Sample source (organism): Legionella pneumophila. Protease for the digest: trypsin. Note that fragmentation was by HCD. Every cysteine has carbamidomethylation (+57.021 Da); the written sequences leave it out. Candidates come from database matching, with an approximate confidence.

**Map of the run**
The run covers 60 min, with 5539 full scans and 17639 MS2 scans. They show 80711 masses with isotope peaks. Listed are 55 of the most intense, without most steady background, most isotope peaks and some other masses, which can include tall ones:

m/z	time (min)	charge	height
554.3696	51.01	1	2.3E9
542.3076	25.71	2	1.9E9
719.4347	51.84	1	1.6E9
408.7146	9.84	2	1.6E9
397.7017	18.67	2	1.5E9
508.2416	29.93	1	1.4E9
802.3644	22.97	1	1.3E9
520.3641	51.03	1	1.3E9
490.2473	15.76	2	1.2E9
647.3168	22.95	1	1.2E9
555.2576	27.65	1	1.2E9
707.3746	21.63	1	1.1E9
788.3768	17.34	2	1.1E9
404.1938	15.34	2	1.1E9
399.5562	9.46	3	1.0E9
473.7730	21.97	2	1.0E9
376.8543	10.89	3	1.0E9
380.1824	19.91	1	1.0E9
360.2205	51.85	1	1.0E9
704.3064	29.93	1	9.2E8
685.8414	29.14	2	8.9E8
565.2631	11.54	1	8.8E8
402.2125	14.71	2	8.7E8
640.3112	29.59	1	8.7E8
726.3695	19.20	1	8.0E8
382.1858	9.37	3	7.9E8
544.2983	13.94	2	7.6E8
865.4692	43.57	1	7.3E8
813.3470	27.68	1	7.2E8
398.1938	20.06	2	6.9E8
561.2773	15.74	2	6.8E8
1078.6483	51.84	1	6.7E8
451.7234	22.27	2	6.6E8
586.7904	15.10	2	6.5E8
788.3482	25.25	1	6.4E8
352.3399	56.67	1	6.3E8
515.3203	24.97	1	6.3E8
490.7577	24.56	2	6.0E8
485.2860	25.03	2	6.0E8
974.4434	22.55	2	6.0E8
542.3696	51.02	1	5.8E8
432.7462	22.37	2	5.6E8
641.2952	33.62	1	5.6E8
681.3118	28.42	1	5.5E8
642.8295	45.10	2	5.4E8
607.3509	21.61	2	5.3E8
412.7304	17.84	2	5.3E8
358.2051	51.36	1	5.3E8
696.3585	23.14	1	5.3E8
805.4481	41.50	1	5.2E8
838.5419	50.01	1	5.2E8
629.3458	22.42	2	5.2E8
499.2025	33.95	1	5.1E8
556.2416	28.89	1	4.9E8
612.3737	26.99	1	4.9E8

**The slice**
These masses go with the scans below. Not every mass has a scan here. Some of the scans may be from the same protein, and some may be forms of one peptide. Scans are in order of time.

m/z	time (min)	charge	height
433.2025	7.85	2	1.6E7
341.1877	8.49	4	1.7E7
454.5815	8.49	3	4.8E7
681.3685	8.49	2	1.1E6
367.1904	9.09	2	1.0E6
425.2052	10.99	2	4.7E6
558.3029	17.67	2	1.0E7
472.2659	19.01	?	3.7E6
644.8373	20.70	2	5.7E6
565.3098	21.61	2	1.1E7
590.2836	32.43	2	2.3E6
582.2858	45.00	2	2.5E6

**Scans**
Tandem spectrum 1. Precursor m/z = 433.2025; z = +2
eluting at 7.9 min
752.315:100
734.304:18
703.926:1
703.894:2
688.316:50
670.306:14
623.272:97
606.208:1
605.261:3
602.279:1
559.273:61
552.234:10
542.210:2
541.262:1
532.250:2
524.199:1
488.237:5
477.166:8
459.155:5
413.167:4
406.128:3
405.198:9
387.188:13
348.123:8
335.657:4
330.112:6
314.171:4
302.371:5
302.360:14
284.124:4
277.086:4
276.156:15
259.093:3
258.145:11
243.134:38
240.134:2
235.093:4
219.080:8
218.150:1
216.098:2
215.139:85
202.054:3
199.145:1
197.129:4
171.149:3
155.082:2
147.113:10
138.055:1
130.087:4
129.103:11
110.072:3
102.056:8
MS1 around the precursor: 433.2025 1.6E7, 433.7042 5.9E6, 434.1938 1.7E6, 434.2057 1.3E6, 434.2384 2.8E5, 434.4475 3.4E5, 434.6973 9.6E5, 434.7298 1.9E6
Peptide candidates:
- IEAM[Oxidation]EEK, very high, 99%
Source protein: Large ribosomal subunit protein bL12 (rplL, Q5ZYQ1)
Marked peaks: immonium E 102.056, y1-H2O 129.103, y1-NH3 130.087, y1 147.113, a2 215.139, internal-AM[Oxidation] 219.080, b2 243.134, y2-H2O 258.145, internal-EE 259.093, y2 276.156, internal-M[Oxidation]E 277.086, b3 314.171, internal-EAM[Oxidation]-H2O 330.112, internal-EAM[Oxidation] 348.123, y3-H2O 387.188, y3 405.198, internal-M[Oxidation]EE 406.128, internal-EAM[Oxidation]E 477.166, y4-CH4SO 488.237, y4 552.234, y5-CH4SO 559.273, y5-H2O 605.261, y5 623.272, y6-CH4SO 688.316, y6-H2O 734.304, y6 752.315

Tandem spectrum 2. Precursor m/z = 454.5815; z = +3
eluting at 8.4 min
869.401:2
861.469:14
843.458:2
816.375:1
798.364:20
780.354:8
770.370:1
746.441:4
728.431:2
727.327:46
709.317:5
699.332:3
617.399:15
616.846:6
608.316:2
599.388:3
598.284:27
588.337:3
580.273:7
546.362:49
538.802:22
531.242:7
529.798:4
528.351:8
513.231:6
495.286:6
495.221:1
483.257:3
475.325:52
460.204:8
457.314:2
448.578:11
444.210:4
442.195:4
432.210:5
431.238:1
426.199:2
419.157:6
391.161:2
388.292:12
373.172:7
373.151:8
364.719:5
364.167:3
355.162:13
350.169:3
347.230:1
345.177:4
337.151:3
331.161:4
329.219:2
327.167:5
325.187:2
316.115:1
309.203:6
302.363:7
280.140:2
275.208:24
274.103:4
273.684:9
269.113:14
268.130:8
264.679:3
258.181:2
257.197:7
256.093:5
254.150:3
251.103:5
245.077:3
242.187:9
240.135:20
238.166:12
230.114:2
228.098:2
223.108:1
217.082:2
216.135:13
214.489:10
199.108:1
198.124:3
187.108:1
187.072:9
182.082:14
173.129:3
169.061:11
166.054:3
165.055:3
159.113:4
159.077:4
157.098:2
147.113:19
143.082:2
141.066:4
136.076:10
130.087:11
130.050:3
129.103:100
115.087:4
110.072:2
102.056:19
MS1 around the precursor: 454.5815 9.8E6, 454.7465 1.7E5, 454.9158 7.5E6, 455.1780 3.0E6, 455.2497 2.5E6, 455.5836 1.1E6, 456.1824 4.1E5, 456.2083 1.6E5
Peptide candidates:
- EGVSKDEAASIKK, very high, 99%
Source protein: Large ribosomal subunit protein bL12 (rplL, Q5ZYQ1)
Marked peaks: a1 102.056, internal-AA-CO 115.087, y1-H2O 129.103, y1-NH3 130.087, internal-AA 143.082, y1 147.113, internal-GV 157.098, a2 159.077, internal-VS-CO 159.113, b2-H2O 169.061, b2 187.072, internal-VS 187.108, internal-SK-H2O 198.124, internal-SK 216.135, internal-DE-CO 217.082, internal-AAS 230.114, y4^2 238.166, internal-IK 242.187, internal-DE 245.077, y2-H2O 257.197, y2-NH3 258.181, y5-H2O^2 264.679, b3-H2O 268.130, y5^2 273.684, y2 275.208, y6^2 309.203, internal-DEA 316.115, internal-SIK 329.219, internal-SKD 331.161, a4 345.177, b4-H2O 355.162, b7-H2O^2 364.167, y7-H2O^2 364.719, b4 373.172, y3 388.292, y8^2 431.238, b9^2 444.210, p-H2O^3 448.578, y4-H2O 457.314, internal-SKDE 460.204, y4 475.325, b5-H2O 483.257, y9^2 495.286, y5-H2O 528.351, y10-H2O^2 529.798, y10^2 538.802, y5 546.362, y11^2 588.337, b6-H2O 598.284, y6-H2O 599.388, b12^2 608.316, y12^2 616.846, y6 617.399, b7-H2O 727.327, y7-H2O 728.431, y7 746.441, b8-H2O 798.364, b8 816.375, y8-H2O 843.458, y8 861.469, b9-H2O 869.401

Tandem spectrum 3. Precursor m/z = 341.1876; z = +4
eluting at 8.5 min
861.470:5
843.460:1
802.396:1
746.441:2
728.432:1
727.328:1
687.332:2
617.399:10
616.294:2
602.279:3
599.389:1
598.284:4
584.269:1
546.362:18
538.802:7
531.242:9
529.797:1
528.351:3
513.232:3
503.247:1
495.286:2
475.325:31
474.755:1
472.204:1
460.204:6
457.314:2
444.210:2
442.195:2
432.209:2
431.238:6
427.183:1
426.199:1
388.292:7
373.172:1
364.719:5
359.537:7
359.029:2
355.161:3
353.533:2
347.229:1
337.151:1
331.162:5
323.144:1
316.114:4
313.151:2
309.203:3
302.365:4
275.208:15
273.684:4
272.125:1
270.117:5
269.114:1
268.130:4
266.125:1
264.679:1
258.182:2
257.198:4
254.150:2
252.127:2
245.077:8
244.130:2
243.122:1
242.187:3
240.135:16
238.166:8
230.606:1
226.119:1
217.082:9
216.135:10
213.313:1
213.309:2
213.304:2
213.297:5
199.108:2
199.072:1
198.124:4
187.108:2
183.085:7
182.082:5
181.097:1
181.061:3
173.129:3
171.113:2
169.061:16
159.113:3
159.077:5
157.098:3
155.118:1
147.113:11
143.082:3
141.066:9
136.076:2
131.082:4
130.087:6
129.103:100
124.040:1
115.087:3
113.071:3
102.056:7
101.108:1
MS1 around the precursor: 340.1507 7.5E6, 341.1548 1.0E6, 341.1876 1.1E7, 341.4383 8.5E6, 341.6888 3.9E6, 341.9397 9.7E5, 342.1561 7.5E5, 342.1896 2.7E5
The same neutral mass as scan 2, in a different charge state and at about the same time. Shared peaks include that scan's y5^2, y6, y6^2, y7, y8, y8^2, y9^2 and y10^2.
Peptide candidates:
- EGVSKDEAASIKK, very high, 99%
Source protein: Large ribosomal subunit protein bL12 (rplL, Q5ZYQ1)
Marked peaks: immonium K 101.108, a1 102.056, internal-AA-CO 115.087, y1-H2O 129.103, y1-NH3 130.087, internal-AA 143.082, y1 147.113, internal-GV 157.098, a2 159.077, y4^3 159.113, b2-H2O 169.061, internal-VS 187.108, internal-SK-H2O 198.124, internal-SK 216.135, internal-DE-CO 217.082, y4^2 238.166, internal-IK 242.187, internal-KD 244.130, internal-DE 245.077, y2-H2O 257.198, y2-NH3 258.182, y5-H2O^2 264.679, b3-H2O 268.130, internal-EAA 272.125, y5^2 273.684, y2 275.208, y6^2 309.203, internal-SKD-H2O 313.151, internal-DEA 316.114, internal-SKD 331.162, b4-H2O 355.161, y10^3 359.537, y7-H2O^2 364.719, b4 373.172, y3 388.292, y8^2 431.238, b9^2 444.210, y4-H2O 457.314, internal-SKDE 460.204, y4 475.325, y9^2 495.286, y5-H2O 528.351, y10-H2O^2 529.797, y10^2 538.802, y5 546.362, b6-H2O 598.284, y6-H2O 599.389, b6 616.294, y6 617.399, b7-H2O 727.328, y7-H2O 728.432, y7 746.441, y8-H2O 843.460, y8 861.470

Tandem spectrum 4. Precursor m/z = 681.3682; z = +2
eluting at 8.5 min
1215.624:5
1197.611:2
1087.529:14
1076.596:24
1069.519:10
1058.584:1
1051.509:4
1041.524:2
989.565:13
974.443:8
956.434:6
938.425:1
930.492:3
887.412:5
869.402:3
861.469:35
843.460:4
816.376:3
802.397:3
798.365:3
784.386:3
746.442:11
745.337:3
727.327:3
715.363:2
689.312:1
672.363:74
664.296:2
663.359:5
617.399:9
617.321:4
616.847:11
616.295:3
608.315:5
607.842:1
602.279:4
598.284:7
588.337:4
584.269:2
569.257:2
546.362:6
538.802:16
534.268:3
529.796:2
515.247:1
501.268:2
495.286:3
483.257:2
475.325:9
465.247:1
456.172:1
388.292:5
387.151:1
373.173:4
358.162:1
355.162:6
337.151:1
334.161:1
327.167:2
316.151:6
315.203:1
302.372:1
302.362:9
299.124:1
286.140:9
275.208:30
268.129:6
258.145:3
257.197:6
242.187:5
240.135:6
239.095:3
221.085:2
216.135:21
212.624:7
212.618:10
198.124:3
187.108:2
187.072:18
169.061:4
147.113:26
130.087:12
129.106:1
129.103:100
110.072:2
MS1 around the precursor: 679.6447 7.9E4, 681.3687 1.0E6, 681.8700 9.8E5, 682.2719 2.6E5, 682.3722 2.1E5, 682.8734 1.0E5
Same neutral mass as scan 3, in a different charge state and at about the same time. The peaks in common include that scan's y3, y4, y5, y6, y7, y8, y9^2 and y10^2.
Peptide candidates:
- EGVSKDEAASIKK, very high, 99%
Source protein: Large ribosomal subunit protein bL12 (rplL, Q5ZYQ1)
Marked peaks: y1-H2O 129.103, y1-NH3 130.087, y1 147.113, b2-H2O 169.061, b2 187.072, internal-VS 187.108, internal-SK-H2O 198.124, internal-SK 216.135, internal-IK 242.187, y2-H2O 257.197, a3 258.145, b3-H2O 268.129, y2 275.208, b3 286.140, internal-VSK 315.203, b4-H2O 355.162, b4 373.173, internal-DEAA 387.151, y3 388.292, y4 475.325, b5-H2O 483.257, y9^2 495.286, b5 501.268, y10-H2O^2 529.796, y10^2 538.802, y5 546.362, y11^2 588.337, b6-H2O 598.284, y12-H2O^2 607.842, b12^2 608.315, b6 616.295, y12^2 616.847, y6 617.399, p-H2O^2 672.363, b7-H2O 727.327, b7 745.337, y7 746.442, b8-H2O 798.365, b8 816.376, y8-H2O 843.460, y8 861.469, b9-H2O 869.402, b9 887.412, b10-H2O 956.434, b10 974.443, y9 989.565, y10-H2O 1058.584, b11-H2O 1069.519, y10 1076.596, b11 1087.529, b12-H2O 1197.611, b12 1215.624

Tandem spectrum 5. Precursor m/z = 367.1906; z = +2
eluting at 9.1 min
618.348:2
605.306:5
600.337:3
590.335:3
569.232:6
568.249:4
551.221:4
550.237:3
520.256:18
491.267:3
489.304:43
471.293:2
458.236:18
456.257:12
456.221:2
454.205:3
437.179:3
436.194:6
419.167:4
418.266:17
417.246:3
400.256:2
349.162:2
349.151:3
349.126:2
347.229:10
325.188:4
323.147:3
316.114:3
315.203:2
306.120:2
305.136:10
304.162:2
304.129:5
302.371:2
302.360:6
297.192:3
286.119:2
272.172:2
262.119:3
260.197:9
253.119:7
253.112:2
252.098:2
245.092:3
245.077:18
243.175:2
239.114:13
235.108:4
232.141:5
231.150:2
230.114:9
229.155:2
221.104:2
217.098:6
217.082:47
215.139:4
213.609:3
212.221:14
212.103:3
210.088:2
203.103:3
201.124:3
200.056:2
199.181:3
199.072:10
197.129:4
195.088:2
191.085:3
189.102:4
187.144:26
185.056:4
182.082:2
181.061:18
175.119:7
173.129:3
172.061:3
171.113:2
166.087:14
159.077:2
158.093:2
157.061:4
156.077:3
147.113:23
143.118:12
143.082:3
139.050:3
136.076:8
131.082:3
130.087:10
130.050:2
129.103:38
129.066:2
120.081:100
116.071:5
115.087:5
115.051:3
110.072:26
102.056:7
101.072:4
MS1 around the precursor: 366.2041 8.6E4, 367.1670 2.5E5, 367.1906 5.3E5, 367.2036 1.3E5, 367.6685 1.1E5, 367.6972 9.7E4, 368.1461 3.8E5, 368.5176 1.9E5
Peptide candidates:
- DEAASIK, very high, 99%
Source protein: Large ribosomal subunit protein bL12 (rplL, Q5ZYQ1)
Marked peaks: immonium E 102.056, y1-H2O 129.103, y1-NH3 130.087, y1 147.113, y4-NH3^2 201.124, internal-AAS-H2O 212.103, a2 217.082, internal-AAS 230.114, b2 245.077, y2 260.197, b3 316.114, y3 347.229, y4-H2O 400.256, y4 418.266, y5-H2O 471.293, y5 489.304, y6-H2O 600.337, y6 618.348

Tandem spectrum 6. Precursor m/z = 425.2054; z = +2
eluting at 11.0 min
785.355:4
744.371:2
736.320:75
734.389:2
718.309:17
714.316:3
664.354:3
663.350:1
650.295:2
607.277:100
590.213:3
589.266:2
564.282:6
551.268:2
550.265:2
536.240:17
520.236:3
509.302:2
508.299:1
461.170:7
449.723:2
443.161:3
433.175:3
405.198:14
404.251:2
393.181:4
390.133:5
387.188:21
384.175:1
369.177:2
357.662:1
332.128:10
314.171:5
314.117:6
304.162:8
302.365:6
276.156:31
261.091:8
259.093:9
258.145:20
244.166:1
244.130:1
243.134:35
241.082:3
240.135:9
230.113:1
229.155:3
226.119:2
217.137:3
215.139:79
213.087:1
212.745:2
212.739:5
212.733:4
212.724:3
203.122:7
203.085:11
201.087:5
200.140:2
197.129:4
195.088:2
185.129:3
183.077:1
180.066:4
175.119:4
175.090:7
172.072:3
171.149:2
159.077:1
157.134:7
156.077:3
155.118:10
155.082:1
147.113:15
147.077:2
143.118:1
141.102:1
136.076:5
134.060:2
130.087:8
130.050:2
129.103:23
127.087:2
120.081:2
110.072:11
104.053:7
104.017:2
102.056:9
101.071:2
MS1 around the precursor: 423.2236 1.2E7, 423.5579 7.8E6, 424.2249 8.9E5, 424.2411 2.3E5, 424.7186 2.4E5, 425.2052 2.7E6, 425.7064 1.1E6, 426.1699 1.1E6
Relative to scan 1, the neutral mass is about 15.99 Da lighter. The peaks in common include scan 1's b2, b3, y1, y2 and y3. Shifted by that mass: that scan's y4 to 536.240, y5 to 607.277, y6 to 736.320.
Peptide candidates:
- IEAMEEK, very high, 99%
Source protein: Large ribosomal subunit protein bL12 (rplL, Q5ZYQ1)
Marked peaks: immonium E 102.056, immonium M 104.053, y1-H2O 129.103, y1-NH3 130.087, y1 147.113, internal-AM-CO 175.090, internal-EA-H2O 183.077, internal-EA 201.087, internal-AM 203.085, a2 215.139, internal-EE-H2O 241.082, b2 243.134, y2-H2O 258.145, internal-EE 259.093, internal-ME 261.091, y2 276.156, internal-EAM-H2O 314.117, b3 314.171, internal-EAM 332.128, y3-H2O 387.188, internal-MEE 390.133, y3 405.198, internal-EAME 461.170, y4 536.240, y5-H2O 589.266, y5 607.277, y6-H2O 718.309, y6 736.320

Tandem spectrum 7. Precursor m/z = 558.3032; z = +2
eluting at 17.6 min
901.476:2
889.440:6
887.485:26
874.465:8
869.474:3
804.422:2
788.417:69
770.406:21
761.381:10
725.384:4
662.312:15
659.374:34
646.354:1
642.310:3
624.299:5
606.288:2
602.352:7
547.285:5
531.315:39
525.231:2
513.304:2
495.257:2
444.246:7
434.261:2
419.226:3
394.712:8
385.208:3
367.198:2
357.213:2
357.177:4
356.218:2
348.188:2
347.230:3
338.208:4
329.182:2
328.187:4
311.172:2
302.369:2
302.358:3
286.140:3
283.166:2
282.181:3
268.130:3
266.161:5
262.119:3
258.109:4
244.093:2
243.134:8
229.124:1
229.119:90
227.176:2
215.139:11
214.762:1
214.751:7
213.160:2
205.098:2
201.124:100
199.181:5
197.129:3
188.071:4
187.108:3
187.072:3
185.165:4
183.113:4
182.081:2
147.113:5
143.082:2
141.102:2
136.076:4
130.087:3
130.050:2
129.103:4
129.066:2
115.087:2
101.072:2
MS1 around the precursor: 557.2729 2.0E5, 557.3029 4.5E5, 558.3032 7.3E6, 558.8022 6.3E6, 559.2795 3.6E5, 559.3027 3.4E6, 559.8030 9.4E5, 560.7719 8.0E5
Peptide candidates:
- DLVEGAPSTVK, very high, 99%
Source protein: Large ribosomal subunit protein bL12 (rplL, Q5ZYQ1)
Marked peaks: internal-GA-CO 101.072, internal-GA 129.066, y1-H2O 129.103, y1-NH3 130.087, y1 147.113, internal-LV-CO 185.165, internal-EG 187.072, a2 201.124, internal-LV 213.160, b2 229.119, internal-EGA 258.109, y5^2 266.161, internal-VEG-H2O 268.130, internal-VEG 286.140, b3 328.187, y3 347.230, internal-VEGA 357.177, internal-PSTV 385.208, y8^2 394.712, y4 434.261, y9^2 444.246, y5-H2O 513.304, y5 531.315, y6 602.352, y7 659.374, y8-H2O 770.406, y8 788.417, y9-H2O 869.474, y9 887.485
Probable second peptide in the scan: ELLVDQANSK, 2+, precursor 558.80. Ions: b2 243.134, y3 348.188, b3 356.218, y4 419.226, y5 547.285, y6 662.312, y7 761.381, y8 874.465

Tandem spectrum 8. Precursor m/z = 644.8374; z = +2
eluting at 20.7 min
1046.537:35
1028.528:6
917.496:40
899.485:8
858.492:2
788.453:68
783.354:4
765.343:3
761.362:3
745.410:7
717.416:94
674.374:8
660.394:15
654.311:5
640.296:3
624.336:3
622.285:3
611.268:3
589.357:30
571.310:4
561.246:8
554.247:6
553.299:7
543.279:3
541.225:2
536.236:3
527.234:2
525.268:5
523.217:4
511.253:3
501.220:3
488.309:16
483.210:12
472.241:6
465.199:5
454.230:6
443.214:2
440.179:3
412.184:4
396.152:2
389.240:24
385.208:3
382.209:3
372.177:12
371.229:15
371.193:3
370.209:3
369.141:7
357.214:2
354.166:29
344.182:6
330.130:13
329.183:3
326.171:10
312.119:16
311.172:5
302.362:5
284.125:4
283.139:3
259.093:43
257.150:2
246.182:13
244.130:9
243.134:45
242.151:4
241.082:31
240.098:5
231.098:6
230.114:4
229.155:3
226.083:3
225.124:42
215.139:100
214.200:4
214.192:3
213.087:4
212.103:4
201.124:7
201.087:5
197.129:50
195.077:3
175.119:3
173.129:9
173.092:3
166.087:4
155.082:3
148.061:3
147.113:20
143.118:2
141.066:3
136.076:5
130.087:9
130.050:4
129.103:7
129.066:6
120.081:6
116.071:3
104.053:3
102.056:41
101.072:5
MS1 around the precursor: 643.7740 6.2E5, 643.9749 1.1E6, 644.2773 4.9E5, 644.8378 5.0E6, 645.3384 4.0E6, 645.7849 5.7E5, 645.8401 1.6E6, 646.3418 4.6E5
Peptide candidates:
- ELEEAGATVE[Methyl]VK, high, 90%
Source protein: Large ribosomal subunit protein bL12 (rplL, Q5ZYQ1)
Marked peaks: internal-AG-CO 101.072, a1 102.056, internal-AG 129.066, y1-H2O 129.103, y1-NH3 130.087, y1 147.113, internal-AT-H2O 155.082, internal-AT 173.092, internal-TV-CO 173.129, internal-EA 201.087, internal-TV 201.124, internal-GAT-H2O 212.103, a2 215.139, b2-H2O 225.124, y2-NH3 229.155, internal-GAT 230.114, internal-EE-CO 231.098, internal-EE-H2O 241.082, b2 243.134, y2 246.182, internal-EE 259.093, internal-EEA-H2O 312.119, internal-GATV 329.183, internal-EEA 330.130, a3 344.182, b3-H2O 354.166, y3-H2O 371.229, b3 372.177, y3 389.240, internal-LEEA 443.214, b4-H2O 483.210, y4 488.309, b4 501.220, b5-H2O 554.247, y11-H2O^2 571.310, y5 589.357, b6-H2O 611.268, y6 660.394, y7 717.416, b8-H2O 783.354, y8 788.453, y9-H2O 899.485, y9 917.496, y10-H2O 1028.528, y10 1046.537

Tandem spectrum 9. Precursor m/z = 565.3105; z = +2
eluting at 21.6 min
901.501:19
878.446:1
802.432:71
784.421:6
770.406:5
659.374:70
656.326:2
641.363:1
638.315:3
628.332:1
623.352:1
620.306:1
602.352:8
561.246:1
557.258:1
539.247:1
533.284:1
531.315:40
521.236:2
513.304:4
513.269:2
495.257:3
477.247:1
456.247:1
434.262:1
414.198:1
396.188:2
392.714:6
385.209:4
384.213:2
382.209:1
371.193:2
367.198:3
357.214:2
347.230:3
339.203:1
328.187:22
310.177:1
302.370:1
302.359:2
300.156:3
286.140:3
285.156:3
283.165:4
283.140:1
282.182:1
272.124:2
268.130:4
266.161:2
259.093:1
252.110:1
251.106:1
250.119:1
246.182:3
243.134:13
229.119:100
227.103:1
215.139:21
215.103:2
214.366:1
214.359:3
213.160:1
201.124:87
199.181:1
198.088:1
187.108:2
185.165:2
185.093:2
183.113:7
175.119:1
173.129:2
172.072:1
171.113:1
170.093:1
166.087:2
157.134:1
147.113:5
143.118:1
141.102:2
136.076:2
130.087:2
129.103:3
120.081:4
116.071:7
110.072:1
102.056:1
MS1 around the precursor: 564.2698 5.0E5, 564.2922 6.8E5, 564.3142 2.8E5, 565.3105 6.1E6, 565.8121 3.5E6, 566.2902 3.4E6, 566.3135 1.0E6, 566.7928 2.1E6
Relative to scan 7, the neutral mass is about 14.01 Da heavier. Shared peaks include scan 7's b3, y1, y3, y4, y5, y5^2, y6 and y7. Shifted by that mass: that scan's y8 to 802.432, y9 to 901.501.
Peptide candidates:
- DLVE[Methyl]GAPSTVK, high, 90%
Source protein: Large ribosomal subunit protein bL12 (rplL, Q5ZYQ1)
Marked peaks: y1-H2O 129.103, y1-NH3 130.087, y1 147.113, internal-PS 185.093, internal-LV-CO 185.165, a2 201.124, internal-LV 213.160, internal-VE[Methyl]-CO 215.139, b2 229.119, internal-VE[Methyl] 243.134, y2 246.182, y5^2 266.161, internal-PST-H2O 268.130, internal-E[Methyl]GA 272.124, internal-PST 286.140, internal-VE[Methyl]G 300.156, b3-H2O 310.177, b3 328.187, y3 347.230, internal-VE[Methyl]GA 371.193, internal-PSTV 385.209, y8-H2O^2 392.714, y4 434.262, y5-H2O 513.304, y5 531.315, y6 602.352, y7-H2O 641.363, y7 659.374, y8-H2O 784.421, y8 802.432, y9 901.501

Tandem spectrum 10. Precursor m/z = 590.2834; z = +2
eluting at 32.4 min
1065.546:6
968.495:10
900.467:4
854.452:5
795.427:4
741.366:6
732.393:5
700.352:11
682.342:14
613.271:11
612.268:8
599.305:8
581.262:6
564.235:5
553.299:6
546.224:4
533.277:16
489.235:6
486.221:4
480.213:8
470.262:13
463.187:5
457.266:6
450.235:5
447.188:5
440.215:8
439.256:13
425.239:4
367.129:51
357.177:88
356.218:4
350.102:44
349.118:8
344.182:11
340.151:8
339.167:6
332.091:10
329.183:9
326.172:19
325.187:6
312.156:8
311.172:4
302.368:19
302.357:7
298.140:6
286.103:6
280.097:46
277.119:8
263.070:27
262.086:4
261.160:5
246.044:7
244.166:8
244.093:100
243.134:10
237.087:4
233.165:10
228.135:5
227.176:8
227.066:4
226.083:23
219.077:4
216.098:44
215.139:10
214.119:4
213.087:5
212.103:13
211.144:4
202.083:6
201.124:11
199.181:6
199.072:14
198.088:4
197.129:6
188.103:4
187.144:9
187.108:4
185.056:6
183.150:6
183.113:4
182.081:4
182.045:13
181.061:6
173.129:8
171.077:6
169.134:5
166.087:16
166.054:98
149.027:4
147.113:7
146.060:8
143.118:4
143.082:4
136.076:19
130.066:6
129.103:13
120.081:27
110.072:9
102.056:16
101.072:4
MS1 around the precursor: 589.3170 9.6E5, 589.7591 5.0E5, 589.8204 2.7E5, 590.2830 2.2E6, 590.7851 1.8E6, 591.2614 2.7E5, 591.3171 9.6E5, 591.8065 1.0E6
Peptide candidates:
- NEILETISNM[Oxidation], very high, 99%
Source protein: Large ribosomal subunit protein bL12 (rplL, Q5ZYQ1)
Marked peaks: immonium E 102.056, y1 166.054, internal-IS-CO 173.129, internal-IS-H2O 183.113, internal-TI-CO 187.144, internal-TI-H2O 197.129, internal-IL-CO 199.181, internal-IS 201.124, internal-SN 202.083, internal-TI 215.139, a2 216.098, b2-H2O 226.083, b2-NH3 227.066, internal-IL 227.176, internal-EI 243.134, b2 244.093, y2-H2O 262.086, y2-NH3 263.070, y2 280.097, internal-LET-H2O 326.172, a3 329.183, b3-H2O 339.167, b3-NH3 340.151, internal-LET 344.182, y3-H2O 349.118, y3-NH3 350.102, internal-EIL 356.218, b3 357.177, y3 367.129, internal-ILET 457.266, y4-NH3 463.187, b4 470.262, y4 480.213, y5-NH3 564.235, y5 581.262, b5 599.305, b6-H2O 682.342, b6 700.352, b7-H2O 795.427, b8 900.467

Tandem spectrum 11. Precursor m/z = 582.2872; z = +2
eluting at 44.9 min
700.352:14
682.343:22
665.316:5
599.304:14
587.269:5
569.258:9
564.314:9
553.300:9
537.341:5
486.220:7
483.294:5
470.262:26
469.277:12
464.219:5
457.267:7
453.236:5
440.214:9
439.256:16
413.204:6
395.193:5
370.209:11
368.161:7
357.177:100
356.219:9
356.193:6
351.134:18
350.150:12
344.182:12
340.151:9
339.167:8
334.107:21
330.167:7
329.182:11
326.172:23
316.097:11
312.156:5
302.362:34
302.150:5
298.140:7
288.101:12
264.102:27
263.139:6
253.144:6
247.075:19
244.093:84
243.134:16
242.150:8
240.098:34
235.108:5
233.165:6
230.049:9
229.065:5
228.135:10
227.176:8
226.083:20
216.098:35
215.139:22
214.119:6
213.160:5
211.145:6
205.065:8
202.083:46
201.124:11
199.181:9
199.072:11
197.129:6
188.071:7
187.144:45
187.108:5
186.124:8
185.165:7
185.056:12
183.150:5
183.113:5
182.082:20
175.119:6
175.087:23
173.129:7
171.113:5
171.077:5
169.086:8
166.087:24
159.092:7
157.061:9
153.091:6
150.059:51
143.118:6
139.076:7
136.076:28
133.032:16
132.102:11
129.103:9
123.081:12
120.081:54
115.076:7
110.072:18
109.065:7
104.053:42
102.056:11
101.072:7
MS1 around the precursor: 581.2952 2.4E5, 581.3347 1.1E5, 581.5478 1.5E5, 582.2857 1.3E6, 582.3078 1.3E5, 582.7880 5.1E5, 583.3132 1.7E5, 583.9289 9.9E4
Compared with scan 10, this peptide measures about 15.99 Da lighter. Shared peaks include scan 10's b2, b3, b4, b5 and b6. Shifted by that mass: scan 10's y1 to 150.059, y2 to 264.102, y3 to 351.134, y4 to 464.219.
Peptide candidates:
- NEILETISNM, very high, 99%
Source protein: Large ribosomal subunit protein bL12 (rplL, Q5ZYQ1)
Marked peaks: immonium E 102.056, immonium M 104.053, y1 150.059, a2 216.098, b2-H2O 226.083, b2 244.093, y2-NH3 247.075, y2 264.102, internal-LET-H2O 326.172, a3 329.182, y3-NH3 334.107, b3-H2O 339.167, b3-NH3 340.151, internal-LET 344.182, y3 351.134, internal-EIL 356.219, b3 357.177, b4-NH3 453.236, internal-ILET 457.267, y4 464.219, b4 470.262, b5 599.304, b6-H2O 682.343, b6 700.352

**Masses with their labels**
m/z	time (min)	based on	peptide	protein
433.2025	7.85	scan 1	IEAM[Oxidation]EEK	rplL
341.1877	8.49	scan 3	EGVSKDEAASIKK	rplL
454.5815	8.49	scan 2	EGVSKDEAASIKK	rplL
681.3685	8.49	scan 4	EGVSKDEAASIKK	rplL
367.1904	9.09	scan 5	DEAASIK	rplL
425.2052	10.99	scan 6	IEAMEEK	rplL
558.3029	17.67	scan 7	DLVEGAPSTVK	rplL
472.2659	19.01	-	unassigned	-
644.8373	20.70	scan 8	ELEEAGATVE[Methyl]VK	rplL
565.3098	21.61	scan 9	DLVE[Methyl]GAPSTVK	rplL
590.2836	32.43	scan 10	NEILETISNM[Oxidation]	rplL
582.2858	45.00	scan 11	NEILETISNM	rplL

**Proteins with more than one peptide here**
- Scans 1, 2, 3, 4, 5, 6, 7, 8, 9, 10 and 11: 6 peptides of Large ribosomal subunit protein bL12 (rplL, Q5ZYQ1). These scans cover residues 6-15, 24-30 and 91-126 of its 126 residues.